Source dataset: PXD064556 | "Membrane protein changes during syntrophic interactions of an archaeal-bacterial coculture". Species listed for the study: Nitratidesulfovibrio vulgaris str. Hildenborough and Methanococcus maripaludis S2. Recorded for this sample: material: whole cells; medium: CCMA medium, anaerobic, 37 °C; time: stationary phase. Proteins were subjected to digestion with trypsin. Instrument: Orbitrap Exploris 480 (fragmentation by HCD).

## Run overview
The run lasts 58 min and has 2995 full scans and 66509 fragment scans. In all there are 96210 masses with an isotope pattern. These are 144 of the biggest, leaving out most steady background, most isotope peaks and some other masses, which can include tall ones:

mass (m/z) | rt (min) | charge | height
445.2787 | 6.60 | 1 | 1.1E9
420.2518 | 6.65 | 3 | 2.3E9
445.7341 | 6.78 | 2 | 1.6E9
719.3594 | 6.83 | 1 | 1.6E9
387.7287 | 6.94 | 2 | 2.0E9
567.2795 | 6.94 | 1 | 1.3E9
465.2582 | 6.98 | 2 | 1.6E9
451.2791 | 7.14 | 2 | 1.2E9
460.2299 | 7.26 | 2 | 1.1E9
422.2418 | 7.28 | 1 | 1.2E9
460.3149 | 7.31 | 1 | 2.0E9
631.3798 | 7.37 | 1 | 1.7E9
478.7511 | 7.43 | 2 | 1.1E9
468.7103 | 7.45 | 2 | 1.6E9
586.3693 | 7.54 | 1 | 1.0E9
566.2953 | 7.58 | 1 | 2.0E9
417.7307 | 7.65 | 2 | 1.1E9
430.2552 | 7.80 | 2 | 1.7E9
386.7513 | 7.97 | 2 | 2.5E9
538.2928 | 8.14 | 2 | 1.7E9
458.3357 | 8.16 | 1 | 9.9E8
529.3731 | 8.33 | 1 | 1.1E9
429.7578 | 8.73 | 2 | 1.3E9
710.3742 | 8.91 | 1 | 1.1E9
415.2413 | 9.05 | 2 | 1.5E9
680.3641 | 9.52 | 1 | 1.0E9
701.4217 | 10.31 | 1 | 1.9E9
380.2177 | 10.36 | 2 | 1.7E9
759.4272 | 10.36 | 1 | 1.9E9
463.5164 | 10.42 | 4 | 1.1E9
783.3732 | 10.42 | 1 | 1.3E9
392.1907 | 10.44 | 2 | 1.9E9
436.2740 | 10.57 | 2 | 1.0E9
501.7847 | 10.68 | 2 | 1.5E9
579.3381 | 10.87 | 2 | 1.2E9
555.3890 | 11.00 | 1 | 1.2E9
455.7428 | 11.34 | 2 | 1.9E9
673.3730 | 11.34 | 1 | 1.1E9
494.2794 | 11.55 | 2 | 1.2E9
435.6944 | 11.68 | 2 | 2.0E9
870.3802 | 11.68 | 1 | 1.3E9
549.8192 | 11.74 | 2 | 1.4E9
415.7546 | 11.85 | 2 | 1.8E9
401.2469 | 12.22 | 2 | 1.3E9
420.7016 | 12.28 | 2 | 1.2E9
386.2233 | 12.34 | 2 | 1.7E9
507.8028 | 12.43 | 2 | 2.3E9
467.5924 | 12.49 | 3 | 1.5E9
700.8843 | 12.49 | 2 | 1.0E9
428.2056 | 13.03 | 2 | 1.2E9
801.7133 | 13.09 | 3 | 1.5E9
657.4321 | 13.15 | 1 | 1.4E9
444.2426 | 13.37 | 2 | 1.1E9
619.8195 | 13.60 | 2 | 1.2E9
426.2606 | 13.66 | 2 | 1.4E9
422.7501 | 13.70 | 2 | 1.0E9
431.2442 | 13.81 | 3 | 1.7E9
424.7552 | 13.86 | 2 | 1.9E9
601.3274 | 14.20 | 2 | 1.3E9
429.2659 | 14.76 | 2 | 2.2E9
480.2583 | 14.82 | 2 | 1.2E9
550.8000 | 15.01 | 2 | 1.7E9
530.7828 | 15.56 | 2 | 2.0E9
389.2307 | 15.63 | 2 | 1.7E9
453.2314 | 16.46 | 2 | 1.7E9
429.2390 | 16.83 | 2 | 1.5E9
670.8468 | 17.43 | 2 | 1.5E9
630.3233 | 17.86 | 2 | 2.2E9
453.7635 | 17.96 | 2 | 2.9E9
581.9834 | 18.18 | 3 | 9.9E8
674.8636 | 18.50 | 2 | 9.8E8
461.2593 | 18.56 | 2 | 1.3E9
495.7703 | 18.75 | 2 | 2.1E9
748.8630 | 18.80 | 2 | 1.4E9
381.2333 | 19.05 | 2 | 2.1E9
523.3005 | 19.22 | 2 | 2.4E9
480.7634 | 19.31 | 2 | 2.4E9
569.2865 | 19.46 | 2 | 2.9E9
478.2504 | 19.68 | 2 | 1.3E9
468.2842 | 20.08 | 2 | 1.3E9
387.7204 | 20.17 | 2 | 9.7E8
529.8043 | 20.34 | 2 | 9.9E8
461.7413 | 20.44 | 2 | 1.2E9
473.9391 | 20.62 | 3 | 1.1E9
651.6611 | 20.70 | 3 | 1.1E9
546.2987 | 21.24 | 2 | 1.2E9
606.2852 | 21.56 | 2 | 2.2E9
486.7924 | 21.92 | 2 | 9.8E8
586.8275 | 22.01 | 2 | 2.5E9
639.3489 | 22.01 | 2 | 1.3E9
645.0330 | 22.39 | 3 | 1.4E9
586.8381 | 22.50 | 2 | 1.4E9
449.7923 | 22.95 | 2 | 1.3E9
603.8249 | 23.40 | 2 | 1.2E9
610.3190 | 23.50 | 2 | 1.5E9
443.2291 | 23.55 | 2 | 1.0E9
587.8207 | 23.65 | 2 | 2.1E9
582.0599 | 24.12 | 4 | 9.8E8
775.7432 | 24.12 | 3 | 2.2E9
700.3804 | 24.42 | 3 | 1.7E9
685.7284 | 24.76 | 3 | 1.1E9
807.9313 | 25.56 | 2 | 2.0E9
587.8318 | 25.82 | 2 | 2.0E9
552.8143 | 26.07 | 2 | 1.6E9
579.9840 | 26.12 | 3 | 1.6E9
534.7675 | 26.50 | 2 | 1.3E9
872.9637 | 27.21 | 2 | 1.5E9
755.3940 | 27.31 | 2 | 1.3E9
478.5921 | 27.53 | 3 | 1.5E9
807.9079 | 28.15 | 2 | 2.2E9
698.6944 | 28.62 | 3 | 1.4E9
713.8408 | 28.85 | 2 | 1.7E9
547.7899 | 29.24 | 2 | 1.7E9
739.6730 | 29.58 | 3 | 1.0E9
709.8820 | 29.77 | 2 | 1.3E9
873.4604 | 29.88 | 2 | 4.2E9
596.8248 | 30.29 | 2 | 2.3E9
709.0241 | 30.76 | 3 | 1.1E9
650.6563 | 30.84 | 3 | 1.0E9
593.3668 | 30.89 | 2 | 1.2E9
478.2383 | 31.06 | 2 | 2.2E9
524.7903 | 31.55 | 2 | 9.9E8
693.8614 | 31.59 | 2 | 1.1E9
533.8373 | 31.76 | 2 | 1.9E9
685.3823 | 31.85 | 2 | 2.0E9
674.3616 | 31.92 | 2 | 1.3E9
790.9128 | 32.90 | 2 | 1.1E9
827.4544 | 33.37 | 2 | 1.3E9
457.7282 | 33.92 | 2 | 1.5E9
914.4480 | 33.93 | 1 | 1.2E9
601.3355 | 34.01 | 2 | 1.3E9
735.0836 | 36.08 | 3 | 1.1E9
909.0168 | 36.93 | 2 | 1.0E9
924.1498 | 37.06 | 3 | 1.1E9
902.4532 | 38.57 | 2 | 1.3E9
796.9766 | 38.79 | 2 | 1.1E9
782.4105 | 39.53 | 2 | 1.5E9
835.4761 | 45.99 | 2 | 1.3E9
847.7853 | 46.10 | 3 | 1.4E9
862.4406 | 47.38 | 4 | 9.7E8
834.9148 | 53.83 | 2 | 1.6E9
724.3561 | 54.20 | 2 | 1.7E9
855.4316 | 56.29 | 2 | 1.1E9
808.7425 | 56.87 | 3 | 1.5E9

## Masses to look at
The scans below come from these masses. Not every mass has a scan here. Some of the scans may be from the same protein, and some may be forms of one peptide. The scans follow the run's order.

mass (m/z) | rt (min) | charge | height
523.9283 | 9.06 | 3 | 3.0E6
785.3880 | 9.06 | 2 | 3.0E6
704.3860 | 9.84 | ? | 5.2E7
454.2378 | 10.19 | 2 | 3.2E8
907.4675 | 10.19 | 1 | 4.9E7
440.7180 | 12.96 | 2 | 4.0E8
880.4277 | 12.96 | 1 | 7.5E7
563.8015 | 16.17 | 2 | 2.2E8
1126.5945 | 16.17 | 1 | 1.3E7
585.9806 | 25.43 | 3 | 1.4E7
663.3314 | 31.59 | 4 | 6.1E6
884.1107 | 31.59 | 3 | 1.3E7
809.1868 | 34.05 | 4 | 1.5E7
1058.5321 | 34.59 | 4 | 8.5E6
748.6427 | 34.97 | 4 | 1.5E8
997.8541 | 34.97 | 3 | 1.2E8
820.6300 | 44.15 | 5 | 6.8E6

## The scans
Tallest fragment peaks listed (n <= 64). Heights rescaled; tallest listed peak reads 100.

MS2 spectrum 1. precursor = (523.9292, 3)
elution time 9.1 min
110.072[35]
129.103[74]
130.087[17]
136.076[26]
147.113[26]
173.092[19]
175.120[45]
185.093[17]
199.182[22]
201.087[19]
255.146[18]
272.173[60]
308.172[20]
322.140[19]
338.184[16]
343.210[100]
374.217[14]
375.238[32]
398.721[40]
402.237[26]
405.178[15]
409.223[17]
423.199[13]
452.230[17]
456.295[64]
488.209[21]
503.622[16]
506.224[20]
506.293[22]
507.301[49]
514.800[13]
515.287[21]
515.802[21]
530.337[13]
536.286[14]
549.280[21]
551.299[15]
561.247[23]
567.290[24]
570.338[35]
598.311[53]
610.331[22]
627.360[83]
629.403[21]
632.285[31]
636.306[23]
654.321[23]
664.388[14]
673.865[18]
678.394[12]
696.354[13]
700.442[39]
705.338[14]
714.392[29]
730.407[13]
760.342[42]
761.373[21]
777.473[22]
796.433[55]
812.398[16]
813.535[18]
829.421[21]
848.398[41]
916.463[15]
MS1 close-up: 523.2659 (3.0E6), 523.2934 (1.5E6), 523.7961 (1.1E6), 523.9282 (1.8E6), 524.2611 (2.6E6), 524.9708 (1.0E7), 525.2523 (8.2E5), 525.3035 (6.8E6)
Annotated peaks: [(175.120, "y1 +R"), (272.173, "y2 +P"), (343.210, "y3 +A"), (456.295, "y4 +L"), (570.338, "y5 +N"), (627.360, "y6 +G"), (714.392, "y7 +S"), (829.421, "y8 +N(+0.98)"), (308.172, "b3 +VAH"), (409.223, "b4 +T"), (567.290, "b6 +SA"), (654.321, "b7 +S"), (255.146, "y2-NH3"), (610.331, "y6-NH3"), (812.398, "y8-NH3"), (549.280, "b6-H2O"), (636.306, "b7-H2O"), (110.072, "Imm-H")]
Rank 1: VAHTSASSN(+0.98)SGNLAPR
Confidence: secure, 98%
Also possible: nothing close

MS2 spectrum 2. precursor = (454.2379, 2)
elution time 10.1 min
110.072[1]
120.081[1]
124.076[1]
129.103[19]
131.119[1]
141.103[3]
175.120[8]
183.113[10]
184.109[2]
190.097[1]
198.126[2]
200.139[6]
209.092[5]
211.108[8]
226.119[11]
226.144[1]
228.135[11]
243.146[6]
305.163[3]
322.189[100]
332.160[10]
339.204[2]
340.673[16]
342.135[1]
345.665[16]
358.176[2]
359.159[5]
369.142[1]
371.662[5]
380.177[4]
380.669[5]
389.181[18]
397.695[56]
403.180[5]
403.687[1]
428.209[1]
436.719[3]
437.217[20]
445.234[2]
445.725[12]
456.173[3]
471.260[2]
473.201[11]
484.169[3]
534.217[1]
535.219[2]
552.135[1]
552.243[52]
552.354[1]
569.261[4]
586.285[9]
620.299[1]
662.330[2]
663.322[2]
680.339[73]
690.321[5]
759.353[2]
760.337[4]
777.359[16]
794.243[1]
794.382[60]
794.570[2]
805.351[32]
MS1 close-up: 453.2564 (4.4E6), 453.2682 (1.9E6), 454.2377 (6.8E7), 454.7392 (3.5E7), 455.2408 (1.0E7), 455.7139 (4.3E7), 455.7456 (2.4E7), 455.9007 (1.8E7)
Annotated peaks: [(175.120, "y1 +R"), (322.189, "y2 +F"), (437.217, "y3 +D"), (552.243, "y4 +D"), (680.339, "y5 +K"), (340.673, "y5^2+"), (794.382, "y6 +N"), (397.695, "y6^2+"), (228.135, "b2 +IN"), (471.260, "b4 +KD"), (586.285, "b5 +D"), (305.163, "y2-NH3"), (535.219, "y4-NH3"), (662.330, "y5-H2O"), (332.160, "y5-NH3^2+"), (777.359, "y6-NH3"), (389.181, "y6-NH3^2+"), (211.108, "b2-NH3"), (339.204, "b3-NH3"), (569.261, "b5-NH3"), (358.176, "b6-H2O^2+"), (200.139, "a2"), (445.234, "p-H2O^2+"), (445.725, "p-NH3^2+"), (243.146, "internal NK"), (359.159, "internal KDD"), (473.201, "internal NKDD"), (120.081, "Imm-F")]
Rank 1: INKDDFR
Confidence: secure, 99%
Also possible: nothing close

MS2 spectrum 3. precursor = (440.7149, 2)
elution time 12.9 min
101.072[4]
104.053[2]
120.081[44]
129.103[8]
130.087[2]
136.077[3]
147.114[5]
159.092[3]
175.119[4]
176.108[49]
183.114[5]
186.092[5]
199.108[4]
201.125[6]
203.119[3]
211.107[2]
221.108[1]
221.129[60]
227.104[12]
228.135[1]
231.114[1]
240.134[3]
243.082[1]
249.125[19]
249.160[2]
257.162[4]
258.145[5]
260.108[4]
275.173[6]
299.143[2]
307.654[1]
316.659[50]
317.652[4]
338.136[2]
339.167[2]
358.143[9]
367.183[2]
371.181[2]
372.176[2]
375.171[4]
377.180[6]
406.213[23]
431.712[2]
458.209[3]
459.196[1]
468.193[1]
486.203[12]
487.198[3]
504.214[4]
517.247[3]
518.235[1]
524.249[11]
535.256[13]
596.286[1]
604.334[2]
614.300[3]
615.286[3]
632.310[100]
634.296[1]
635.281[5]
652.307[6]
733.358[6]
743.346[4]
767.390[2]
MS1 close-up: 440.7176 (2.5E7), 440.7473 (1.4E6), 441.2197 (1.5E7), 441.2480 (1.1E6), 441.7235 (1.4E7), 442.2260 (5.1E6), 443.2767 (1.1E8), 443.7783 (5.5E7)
Annotated peaks: [(147.114, "y1 +K"), (275.173, "y2 +Q"), (406.213, "y3 +M"), (535.256, "y4 +E"), (632.310, "y5 +P"), (316.659, "y5^2+"), (733.358, "y6 +T"), (367.183, "y6^2+"), (249.125, "b2 +FT"), (129.103, "y1-H2O"), (130.087, "y1-NH3"), (257.162, "y2-H2O"), (258.145, "y2-NH3"), (517.247, "y4-H2O"), (518.235, "y4-NH3"), (614.300, "y5-H2O"), (615.286, "y5-NH3"), (307.654, "y5-H2O^2+"), (231.114, "b2-H2O"), (221.129, "a2"), (431.712, "p-H2O^2+"), (199.108, "internal TP"), (227.104, "internal PE"), (260.108, "internal MQ"), (358.143, "internal PEM"), (459.196, "internal TPEM"), (486.203, "internal PEMQ"), (101.072, "Imm-Q"), (104.053, "Imm-M"), (120.081, "Imm-F")]
Rank 1: FTPEMQK
Confidence: probable, 90%
Also possible: nothing close

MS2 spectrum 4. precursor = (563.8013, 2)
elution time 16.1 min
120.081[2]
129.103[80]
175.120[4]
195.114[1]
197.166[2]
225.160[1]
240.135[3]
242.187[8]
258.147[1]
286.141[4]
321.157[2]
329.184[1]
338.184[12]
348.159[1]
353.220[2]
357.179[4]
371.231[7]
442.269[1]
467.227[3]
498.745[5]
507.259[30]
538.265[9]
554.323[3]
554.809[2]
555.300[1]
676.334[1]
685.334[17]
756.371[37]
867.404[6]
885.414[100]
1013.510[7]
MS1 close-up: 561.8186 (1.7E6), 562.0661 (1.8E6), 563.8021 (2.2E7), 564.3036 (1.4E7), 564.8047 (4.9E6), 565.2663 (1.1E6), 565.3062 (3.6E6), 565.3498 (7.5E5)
Annotated peaks: [(175.120, "y1 +R"), (338.184, "y2 +Y"), (467.227, "y3 +E"), (538.265, "y4 +A"), (685.334, "y5 +F"), (756.371, "y6 +A"), (885.414, "y7 +E"), (1013.510, "y8 +K"), (507.259, "y8^2+"), (242.187, "b2 +IK"), (371.231, "b3 +E"), (442.269, "b4 +A"), (321.157, "y2-NH3"), (867.404, "y7-H2O"), (498.745, "y8-NH3^2+"), (225.160, "b2-NH3"), (353.220, "b3-H2O"), (240.135, "internal KE-H2O"), (258.147, "internal KE"), (329.184, "internal KEA"), (348.159, "internal EAF"), (120.081, "Imm-F")]
Rank 1: IKEAFAEYR
Confidence: secure, 99%
Also possible: nothing close

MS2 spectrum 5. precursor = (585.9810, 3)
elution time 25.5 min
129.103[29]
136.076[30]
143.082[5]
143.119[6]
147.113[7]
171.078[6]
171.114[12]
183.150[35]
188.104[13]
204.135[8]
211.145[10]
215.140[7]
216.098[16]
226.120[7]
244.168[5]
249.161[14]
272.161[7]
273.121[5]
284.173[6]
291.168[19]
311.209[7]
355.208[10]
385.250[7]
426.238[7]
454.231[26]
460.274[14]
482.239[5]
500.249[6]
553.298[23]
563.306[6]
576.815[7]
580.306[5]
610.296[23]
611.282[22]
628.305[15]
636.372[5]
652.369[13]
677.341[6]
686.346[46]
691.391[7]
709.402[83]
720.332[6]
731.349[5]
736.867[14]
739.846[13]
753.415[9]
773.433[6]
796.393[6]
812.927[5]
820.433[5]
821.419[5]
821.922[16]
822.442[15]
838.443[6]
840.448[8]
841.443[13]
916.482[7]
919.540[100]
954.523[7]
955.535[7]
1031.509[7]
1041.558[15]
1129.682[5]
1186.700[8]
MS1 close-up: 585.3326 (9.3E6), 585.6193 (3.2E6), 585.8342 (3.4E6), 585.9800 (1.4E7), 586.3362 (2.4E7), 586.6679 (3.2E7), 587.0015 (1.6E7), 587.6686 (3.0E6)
Annotated peaks: [(147.113, "y1 +K"), (204.135, "y2 +G"), (291.168, "y3 +S"), (454.231, "y4 +Y"), (553.298, "y5 +V"), (652.369, "y6 +V"), (753.415, "y7 +T"), (916.482, "y8 +Y"), (1031.509, "y9 +D"), (580.306, "y10^2+ +K"), (686.346, "y12^2+ +PD"), (736.867, "y13^2+ +T"), (821.922, "y15^2+ +GL"), (171.114, "b2 +LG"), (385.250, "b4 +LT"), (840.448, "b8"), (129.103, "y1-H2O"), (677.341, "y12-H2O^2+"), (822.442, "b8-H2O"), (143.119, "a2"), (272.161, "internal GLT"), (136.076, "Imm-Y")]
Rank 1: LGLTPDKDYTVVYSGK
Confidence: secure, 99%
Also possible: nothing close
Probably co-isolated: NTGAGVAGPIPLPTNIHK (3+), giving b2 216.098, b3 273.121, y2 284.173, b6 500.249, b8 628.305, y6 709.402, b10 838.443, y8 919.540, y10 1129.682, y11 1186.700

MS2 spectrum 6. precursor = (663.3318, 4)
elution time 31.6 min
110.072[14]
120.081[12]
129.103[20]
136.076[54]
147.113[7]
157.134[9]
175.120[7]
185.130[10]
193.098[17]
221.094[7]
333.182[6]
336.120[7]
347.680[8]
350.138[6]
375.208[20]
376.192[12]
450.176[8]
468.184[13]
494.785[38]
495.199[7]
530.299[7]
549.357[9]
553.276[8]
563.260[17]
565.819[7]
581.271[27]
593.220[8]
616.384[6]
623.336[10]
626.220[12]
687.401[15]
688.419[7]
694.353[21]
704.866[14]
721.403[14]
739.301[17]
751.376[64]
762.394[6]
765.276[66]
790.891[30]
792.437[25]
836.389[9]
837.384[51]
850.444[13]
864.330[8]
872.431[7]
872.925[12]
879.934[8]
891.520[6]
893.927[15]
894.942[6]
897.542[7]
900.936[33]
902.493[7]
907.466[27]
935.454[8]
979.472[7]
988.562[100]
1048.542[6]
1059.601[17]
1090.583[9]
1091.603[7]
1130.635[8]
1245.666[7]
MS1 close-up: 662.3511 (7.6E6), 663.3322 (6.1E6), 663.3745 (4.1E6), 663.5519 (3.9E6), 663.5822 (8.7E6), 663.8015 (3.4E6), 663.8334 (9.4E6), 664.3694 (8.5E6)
Annotated peaks: [(175.120, "y1 +R"), (549.357, "y4 +VFK"), (721.403, "y6 +GD"), (792.437, "y7 +A"), (988.562, "y9 +PV"), (494.785, "y9^2+"), (1059.601, "y10 +A"), (530.299, "y10^2+"), (1130.635, "y11 +A"), (565.819, "y11^2+"), (1245.666, "y12 +D"), (623.336, "y12^2+"), (704.866, "y13^2+ +Y"), (790.891, "y15^2+ +GD"), (872.431, "y16^2+ +Y"), (900.936, "y17^2+ +G"), (468.184, "b4"), (581.271, "b5 +I"), (694.353, "b6 +L"), (347.680, "b6^2+"), (751.376, "b7 +G"), (376.192, "b7^2+"), (850.444, "b8 +V"), (907.466, "b9 +G"), (450.176, "b4-H2O"), (563.260, "b5-H2O"), (553.276, "a5"), (193.098, "internal GY-CO"), (221.094, "internal GY"), (336.120, "internal YGD"), (350.138, "internal YDA"), (110.072, "Imm-H"), (120.081, "Imm-F"), (136.076, "Imm-Y")]
Rank 1: HDQSILGVGYGDYDAAPVAGDVFKR
Confidence: secure, 99%
Also possible: nothing close

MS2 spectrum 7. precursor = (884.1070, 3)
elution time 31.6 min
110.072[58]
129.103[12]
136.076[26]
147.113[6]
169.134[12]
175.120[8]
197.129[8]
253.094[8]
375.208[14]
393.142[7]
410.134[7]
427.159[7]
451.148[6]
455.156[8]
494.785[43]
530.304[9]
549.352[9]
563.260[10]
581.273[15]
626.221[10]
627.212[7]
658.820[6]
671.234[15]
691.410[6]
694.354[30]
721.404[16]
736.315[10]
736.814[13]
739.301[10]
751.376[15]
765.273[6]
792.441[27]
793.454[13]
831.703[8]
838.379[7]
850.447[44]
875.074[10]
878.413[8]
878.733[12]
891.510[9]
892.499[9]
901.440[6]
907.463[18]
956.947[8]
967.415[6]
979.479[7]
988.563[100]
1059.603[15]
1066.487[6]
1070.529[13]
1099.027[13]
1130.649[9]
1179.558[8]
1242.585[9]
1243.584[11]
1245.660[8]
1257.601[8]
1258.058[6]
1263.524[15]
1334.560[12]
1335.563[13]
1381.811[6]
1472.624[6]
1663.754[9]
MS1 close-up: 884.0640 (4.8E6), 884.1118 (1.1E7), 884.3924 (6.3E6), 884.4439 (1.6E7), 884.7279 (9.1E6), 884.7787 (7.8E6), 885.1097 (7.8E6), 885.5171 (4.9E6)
Same neutral mass as scan 6, in a different charge state and at about the same time. Recurring here: that scan's y6, y7, y9, y9^2+, y10, y10^2+, y11 and y12.
Annotated peaks: [(175.120, "y1 +R"), (549.352, "y4 +VFK"), (721.404, "y6 +GD"), (792.441, "y7 +A"), (891.510, "y8 +V"), (988.563, "y9 +P"), (494.785, "y9^2+"), (1059.603, "y10 +A"), (530.304, "y10^2+"), (1130.649, "y11 +A"), (1245.660, "y12 +D"), (253.094, "b2 +HD"), (581.273, "b5 +QSI"), (694.354, "b6 +L"), (751.376, "b7 +G"), (850.447, "b8 +V"), (907.463, "b9 +G"), (1070.529, "b10 +Y"), (1242.585, "b12 +GD"), (563.260, "b5-H2O"), (956.947, "b19-NH3^2+"), (169.134, "internal PV-CO"), (197.129, "internal PV"), (393.142, "internal GYGD"), (451.148, "internal GDYD"), (110.072, "Imm-H"), (136.076, "Imm-Y"), (1243.584, "b12 iso1")]
Rank 1: HDQSILGVGYGDYDAAPVAGDVFKR
Confidence: secure, 99%
Also possible: nothing close

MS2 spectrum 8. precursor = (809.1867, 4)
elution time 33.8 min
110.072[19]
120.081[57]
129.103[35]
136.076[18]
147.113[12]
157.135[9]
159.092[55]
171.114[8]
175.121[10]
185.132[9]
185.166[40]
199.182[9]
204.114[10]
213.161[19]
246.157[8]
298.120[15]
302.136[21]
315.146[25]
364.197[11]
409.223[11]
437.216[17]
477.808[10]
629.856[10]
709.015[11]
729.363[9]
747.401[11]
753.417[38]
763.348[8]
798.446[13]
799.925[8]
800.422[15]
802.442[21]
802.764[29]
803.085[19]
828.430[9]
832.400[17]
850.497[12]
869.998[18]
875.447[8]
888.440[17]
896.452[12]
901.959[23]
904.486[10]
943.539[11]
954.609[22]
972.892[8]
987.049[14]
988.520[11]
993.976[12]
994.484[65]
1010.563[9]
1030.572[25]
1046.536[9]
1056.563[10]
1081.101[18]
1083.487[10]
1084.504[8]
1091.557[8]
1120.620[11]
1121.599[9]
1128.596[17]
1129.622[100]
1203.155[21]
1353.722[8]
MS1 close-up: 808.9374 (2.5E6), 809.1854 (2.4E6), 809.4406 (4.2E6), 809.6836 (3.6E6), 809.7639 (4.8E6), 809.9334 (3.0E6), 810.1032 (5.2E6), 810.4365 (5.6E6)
Annotated peaks: [(147.113, "y1 +K"), (954.609, "y8"), (477.808, "y8^2+"), (869.998, "y15^2+"), (943.539, "y16^2+ +F"), (987.049, "y17^2+ +S"), (1030.572, "y18^2+ +S"), (1081.101, "y19^2+ +T"), (1129.622, "y20^2+ +P"), (753.417, "y20^3+"), (1203.155, "y21^2+ +F"), (802.442, "y21^3+"), (1353.722, "y24^2+ +SDV"), (213.161, "b2 +VI"), (729.363, "b6"), (828.430, "b7 +V"), (129.103, "y1-H2O"), (1120.620, "y20-H2O^2+"), (185.166, "a2"), (302.136, "internal SDV"), (315.146, "internal WQ"), (437.216, "internal AHDL"), (110.072, "Imm-H"), (120.081, "Imm-F"), (136.076, "Imm-Y"), (159.092, "Imm-W")]
Rank 1: VIWQSDVFPTSSFGYAHDLKPELVQKIK isolated at M+1
Confidence: probable, 90%
Also possible: nothing close

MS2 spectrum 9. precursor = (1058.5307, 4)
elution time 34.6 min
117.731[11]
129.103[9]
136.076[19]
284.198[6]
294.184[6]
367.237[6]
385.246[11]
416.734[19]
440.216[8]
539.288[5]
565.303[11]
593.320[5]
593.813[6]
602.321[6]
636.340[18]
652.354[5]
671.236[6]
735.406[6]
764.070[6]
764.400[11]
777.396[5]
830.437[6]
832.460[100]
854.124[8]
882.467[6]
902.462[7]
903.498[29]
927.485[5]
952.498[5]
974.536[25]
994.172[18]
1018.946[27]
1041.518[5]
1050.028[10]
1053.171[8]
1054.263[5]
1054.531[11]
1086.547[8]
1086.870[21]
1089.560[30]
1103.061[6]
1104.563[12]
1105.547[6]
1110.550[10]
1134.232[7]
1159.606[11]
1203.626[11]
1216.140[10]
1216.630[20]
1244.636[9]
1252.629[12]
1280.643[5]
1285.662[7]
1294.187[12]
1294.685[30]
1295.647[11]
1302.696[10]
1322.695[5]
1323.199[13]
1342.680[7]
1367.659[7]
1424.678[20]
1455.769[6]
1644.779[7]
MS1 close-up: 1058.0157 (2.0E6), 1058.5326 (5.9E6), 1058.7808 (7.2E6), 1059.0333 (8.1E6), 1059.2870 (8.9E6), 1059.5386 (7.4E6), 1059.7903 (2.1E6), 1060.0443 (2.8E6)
Annotated peaks: [(294.184, "y2 +FK"), (565.303, "y5 +GDV"), (636.340, "y6 +A"), (735.406, "y7 +V"), (832.460, "y8 +P"), (416.734, "y8^2+"), (903.498, "y9 +A"), (974.536, "y10 +A"), (1089.560, "y11 +D"), (1252.629, "y12 +Y"), (1367.659, "y13 +D"), (1424.678, "y14 +G"), (1644.779, "y16 +GY"), (284.198, "b3 +LGL"), (385.246, "b4 +T"), (1104.563, "b10"), (1203.626, "b11 +V"), (602.321, "b11^2+"), (1302.696, "b12 +V"), (1103.061, "b20^2+"), (1159.606, "b21^2+ +I"), (1216.140, "b22^2+ +L"), (1244.636, "b23^2+ +G"), (1294.187, "b24^2+ +V"), (1322.695, "b25^2+ +G"), (129.103, "y1-H2O"), (367.237, "b4-H2O"), (593.320, "b11-H2O^2+"), (593.813, "b11-NH3^2+"), (1285.662, "b12-NH3"), (440.216, "internal PVAGD"), (539.288, "internal PVAGDV"), (136.076, "Imm-Y"), (1294.685, "b24^2+ iso1"), (1323.199, "b25^2+ iso1")]
Rank 1: LGLTPDKDYTVVYSGKHDQSILGVGYGDYDAAPVAGDVFK
Confidence: secure, 99%
Also possible: nothing close

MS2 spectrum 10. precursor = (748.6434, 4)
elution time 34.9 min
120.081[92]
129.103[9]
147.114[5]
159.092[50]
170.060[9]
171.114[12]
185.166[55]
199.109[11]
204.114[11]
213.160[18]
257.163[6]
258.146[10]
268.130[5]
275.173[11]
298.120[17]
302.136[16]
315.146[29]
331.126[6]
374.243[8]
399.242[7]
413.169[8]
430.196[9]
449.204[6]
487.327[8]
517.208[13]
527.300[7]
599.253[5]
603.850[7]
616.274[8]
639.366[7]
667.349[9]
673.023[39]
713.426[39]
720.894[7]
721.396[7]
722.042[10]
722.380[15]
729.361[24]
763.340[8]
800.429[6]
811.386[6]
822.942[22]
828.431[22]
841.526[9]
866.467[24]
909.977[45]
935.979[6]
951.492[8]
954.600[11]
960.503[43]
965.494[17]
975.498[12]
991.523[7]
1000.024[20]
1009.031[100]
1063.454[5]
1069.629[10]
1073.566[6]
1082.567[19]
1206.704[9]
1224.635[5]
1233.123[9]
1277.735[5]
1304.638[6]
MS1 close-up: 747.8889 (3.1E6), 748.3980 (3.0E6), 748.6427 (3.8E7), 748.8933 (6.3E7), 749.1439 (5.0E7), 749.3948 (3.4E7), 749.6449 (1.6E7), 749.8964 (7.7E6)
Annotated peaks: [(147.114, "y1 +K"), (275.173, "y2 +Q"), (374.243, "y3 +V"), (487.327, "y4 +L"), (713.426, "y6 +PE"), (841.526, "y7 +K"), (954.600, "y8 +L"), (1069.629, "y9 +D"), (1206.704, "y10 +H"), (603.850, "y10^2+"), (1277.735, "y11 +A"), (639.366, "y11^2+"), (720.894, "y12^2+ +Y"), (822.942, "y14^2+ +FG"), (866.467, "y15^2+ +S"), (909.977, "y16^2+ +S"), (960.503, "y17^2+ +T"), (1009.031, "y18^2+ +P"), (673.023, "y18^3+"), (1082.567, "y19^2+ +F"), (722.042, "y19^3+"), (1233.123, "y22^2+ +SDV"), (213.160, "b2 +VI"), (399.242, "b3 +W"), (527.300, "b4 +Q"), (729.361, "b6 +SD"), (828.431, "b7 +V"), (975.498, "b8 +F"), (129.103, "y1-H2O"), (257.163, "y2-H2O"), (258.146, "y2-NH3"), (951.492, "y17-H2O^2+"), (1000.024, "y18-H2O^2+"), (1073.566, "y19-H2O^2+"), (185.166, "a2"), (800.429, "a7"), (171.114, "internal PT-CO"), (199.109, "internal PT"), (302.136, "internal SDV"), (315.146, "internal WQ"), (331.126, "internal QSD"), (430.196, "internal QSDV"), (449.204, "internal SDVF"), (517.208, "internal WQSD"), (120.081, "Imm-F"), (159.092, "Imm-W"), (721.396, "y12^2+ iso1"), (722.380, "y19^3+ iso1")]
Rank 1: VIWQSDVFPTSSFGYAHDLKPELVQK
Confidence: secure, 99%
Also possible: nothing close

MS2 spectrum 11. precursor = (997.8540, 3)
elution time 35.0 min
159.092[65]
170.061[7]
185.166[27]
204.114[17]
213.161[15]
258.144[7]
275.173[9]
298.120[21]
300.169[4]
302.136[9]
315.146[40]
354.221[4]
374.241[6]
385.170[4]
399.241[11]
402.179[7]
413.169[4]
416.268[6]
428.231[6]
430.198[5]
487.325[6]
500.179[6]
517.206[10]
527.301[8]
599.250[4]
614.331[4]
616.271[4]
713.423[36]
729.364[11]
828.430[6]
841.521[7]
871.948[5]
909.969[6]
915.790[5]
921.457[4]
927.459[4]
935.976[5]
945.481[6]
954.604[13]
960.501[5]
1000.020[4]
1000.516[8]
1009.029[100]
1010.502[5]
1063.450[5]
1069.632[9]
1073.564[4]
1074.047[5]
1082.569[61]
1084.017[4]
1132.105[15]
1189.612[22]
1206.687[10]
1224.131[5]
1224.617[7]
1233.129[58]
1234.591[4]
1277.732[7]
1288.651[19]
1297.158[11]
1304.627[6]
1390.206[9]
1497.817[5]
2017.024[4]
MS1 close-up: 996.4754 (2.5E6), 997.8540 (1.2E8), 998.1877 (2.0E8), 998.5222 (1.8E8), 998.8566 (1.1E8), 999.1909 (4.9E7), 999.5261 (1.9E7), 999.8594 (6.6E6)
Same neutral mass as scan 10, at another charge and at about the same time. Recurring here: scan 10's y9, y10, y11, y16^2+, y17^2+, y18^2+, y19^2+ and y22^2+.
Annotated peaks: [(275.173, "y2 +QK"), (374.241, "y3 +V"), (487.325, "y4 +L"), (713.423, "y6 +PE"), (841.521, "y7 +K"), (954.604, "y8 +L"), (1069.632, "y9 +D"), (1206.687, "y10 +H"), (1277.732, "y11 +A"), (1497.817, "y13 +GY"), (909.969, "y16^2+ +SSF"), (960.501, "y17^2+ +T"), (1009.029, "y18^2+ +P"), (1082.569, "y19^2+ +F"), (1132.105, "y20^2+ +V"), (1189.612, "y21^2+ +D"), (1233.129, "y22^2+ +S"), (1297.158, "y23^2+ +Q"), (1390.206, "y24^2+ +W"), (213.161, "b2 +VI"), (399.241, "b3 +W"), (527.301, "b4 +Q"), (614.331, "b5 +S"), (729.364, "b6 +D"), (828.430, "b7 +V"), (258.144, "y2-NH3"), (1000.020, "y18-H2O^2+"), (1000.516, "y18-NH3^2+"), (1073.564, "y19-H2O^2+"), (1074.047, "y19-NH3^2+"), (1224.131, "y22-H2O^2+"), (1224.617, "y22-NH3^2+"), (1288.651, "y23-NH3^2+"), (185.166, "a2"), (302.136, "internal SDV"), (315.146, "internal WQ"), (402.179, "internal WQS"), (428.231, "internal IWQ"), (430.198, "internal QSDV"), (517.206, "internal WQSD"), (159.092, "Imm-W")]
Rank 1: VIWQSDVFPTSSFGYAHDLKPELVQK
Confidence: secure, 99%
Also possible: nothing close

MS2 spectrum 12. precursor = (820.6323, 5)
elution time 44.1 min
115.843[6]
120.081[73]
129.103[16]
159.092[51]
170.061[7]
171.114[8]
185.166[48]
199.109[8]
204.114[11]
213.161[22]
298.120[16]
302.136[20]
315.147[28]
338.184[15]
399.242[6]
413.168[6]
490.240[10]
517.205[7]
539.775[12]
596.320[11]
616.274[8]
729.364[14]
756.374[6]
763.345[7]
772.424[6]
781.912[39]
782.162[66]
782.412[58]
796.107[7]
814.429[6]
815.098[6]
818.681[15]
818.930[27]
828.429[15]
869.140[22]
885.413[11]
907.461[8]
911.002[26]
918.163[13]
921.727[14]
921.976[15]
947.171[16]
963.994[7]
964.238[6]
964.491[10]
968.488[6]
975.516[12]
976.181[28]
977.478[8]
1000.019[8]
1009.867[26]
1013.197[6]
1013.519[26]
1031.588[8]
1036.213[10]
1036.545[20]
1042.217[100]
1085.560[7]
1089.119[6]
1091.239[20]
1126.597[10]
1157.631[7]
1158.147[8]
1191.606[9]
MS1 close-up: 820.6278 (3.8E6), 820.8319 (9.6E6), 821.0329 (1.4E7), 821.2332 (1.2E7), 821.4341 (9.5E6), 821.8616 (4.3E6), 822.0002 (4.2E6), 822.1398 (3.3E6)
Compared with scan 10, this peptide measures about 1107.58 Da heavier. The peaks in common include that scan's b2, b3, b6, b7 and b8. Moved by the same mass, divided by the ion's charge: that scan's y10^2+ to 1157.631 (y19^2+ here), y18^3+ to 1042.217 (y27^3+ here), y19^3+ to 1091.239 (y28^3+ here).
Annotated peaks: [(338.184, "y2 +YR"), (756.374, "y6"), (885.413, "y7 +E"), (1013.519, "y8 +K"), (1126.597, "y9 +I"), (911.002, "y15^2+"), (1031.588, "y17^2+ +LK"), (1089.119, "y18^2+ +D"), (1157.631, "y19^2+ +H"), (869.140, "y22^3+ +GYA"), (918.163, "y23^3+ +F"), (947.171, "y24^3+ +S"), (976.181, "y25^3+ +S"), (1009.867, "y26^3+ +T"), (1042.217, "y27^3+ +P"), (1091.239, "y28^3+ +F"), (1191.606, "y31^3+ +SDV"), (213.161, "b2 +VI"), (399.242, "b3 +W"), (729.364, "b6 +QSD"), (828.429, "b7 +V"), (975.516, "b8 +F"), (596.320, "b5-H2O"), (185.166, "a2"), (171.114, "internal PT-CO"), (199.109, "internal PT"), (302.136, "internal SDV"), (315.147, "internal WQ"), (517.205, "internal WQSD"), (120.081, "Imm-F"), (159.092, "Imm-W")]
Rank 1: VIWQSDVFPTSSFGYAHDLKPELVQKIKEAFAEYR
Confidence: secure, 99%
Also possible: nothing close

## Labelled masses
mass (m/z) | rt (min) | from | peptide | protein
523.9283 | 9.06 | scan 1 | VAHTSASSN(+0.98)SGNLAPR | Phosphonate ABC transporter, periplasmic phosphonate-binding protein, putative (Q72AQ5)
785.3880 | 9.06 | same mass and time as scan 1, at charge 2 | VAHTSASSN(+0.98)SGNLAPR | Phosphonate ABC transporter, periplasmic phosphonate-binding protein, putative (Q72AQ5)
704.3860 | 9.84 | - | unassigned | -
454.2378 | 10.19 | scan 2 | INKDDFR | Phosphonate ABC transporter, periplasmic phosphonate-binding protein, putative (Q72AQ5)
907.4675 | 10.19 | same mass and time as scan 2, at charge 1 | INKDDFR | Phosphonate ABC transporter, periplasmic phosphonate-binding protein, putative (Q72AQ5)
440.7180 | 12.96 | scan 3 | FTPEMQK | Phosphonate ABC transporter, periplasmic phosphonate-binding protein, putative (Q72AQ5)
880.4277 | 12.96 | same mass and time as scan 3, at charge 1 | FTPEMQK | Phosphonate ABC transporter, periplasmic phosphonate-binding protein, putative (Q72AQ5)
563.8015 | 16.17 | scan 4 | IKEAFAEYR | Phosphonate ABC transporter, periplasmic phosphonate-binding protein, putative (Q72AQ5)
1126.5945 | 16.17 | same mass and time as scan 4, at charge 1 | IKEAFAEYR | Phosphonate ABC transporter, periplasmic phosphonate-binding protein, putative (Q72AQ5)
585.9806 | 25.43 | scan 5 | LGLTPDKDYTVVYSGK | Phosphonate ABC transporter, periplasmic phosphonate-binding protein, putative (Q72AQ5)
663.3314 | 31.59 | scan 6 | HDQSILGVGYGDYDAAPVAGDVFKR | Phosphonate ABC transporter, periplasmic phosphonate-binding protein, putative (Q72AQ5)
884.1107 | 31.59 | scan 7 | HDQSILGVGYGDYDAAPVAGDVFKR | Phosphonate ABC transporter, periplasmic phosphonate-binding protein, putative (Q72AQ5)
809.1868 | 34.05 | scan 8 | VIWQSDVFPTSSFGYAHDLKPELVQKIK isolated at M+1 | Phosphonate ABC transporter, periplasmic phosphonate-binding protein, putative (Q72AQ5)
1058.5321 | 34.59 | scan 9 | LGLTPDKDYTVVYSGKHDQSILGVGYGDYDAAPVAGDVFK | Phosphonate ABC transporter, periplasmic phosphonate-binding protein, putative (Q72AQ5)
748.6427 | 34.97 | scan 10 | VIWQSDVFPTSSFGYAHDLKPELVQK | Phosphonate ABC transporter, periplasmic phosphonate-binding protein, putative (Q72AQ5)
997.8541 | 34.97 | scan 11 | VIWQSDVFPTSSFGYAHDLKPELVQK | Phosphonate ABC transporter, periplasmic phosphonate-binding protein, putative (Q72AQ5)
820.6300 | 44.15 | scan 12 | VIWQSDVFPTSSFGYAHDLKPELVQKIKEAFAEYR | Phosphonate ABC transporter, periplasmic phosphonate-binding protein, putative (Q72AQ5)

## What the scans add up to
- Scans 1, 2, 3, 4, 5, 6, 7, 8, 9, 10, 11 and 12: 10 peptides of Phosphonate ABC transporter, periplasmic phosphonate-binding protein, putative (DVU_1937, Q72AQ5, Nitratidesulfovibrio vulgaris). These scans cover residues 169-184, 190-230 and 237-285 of its 337 residues.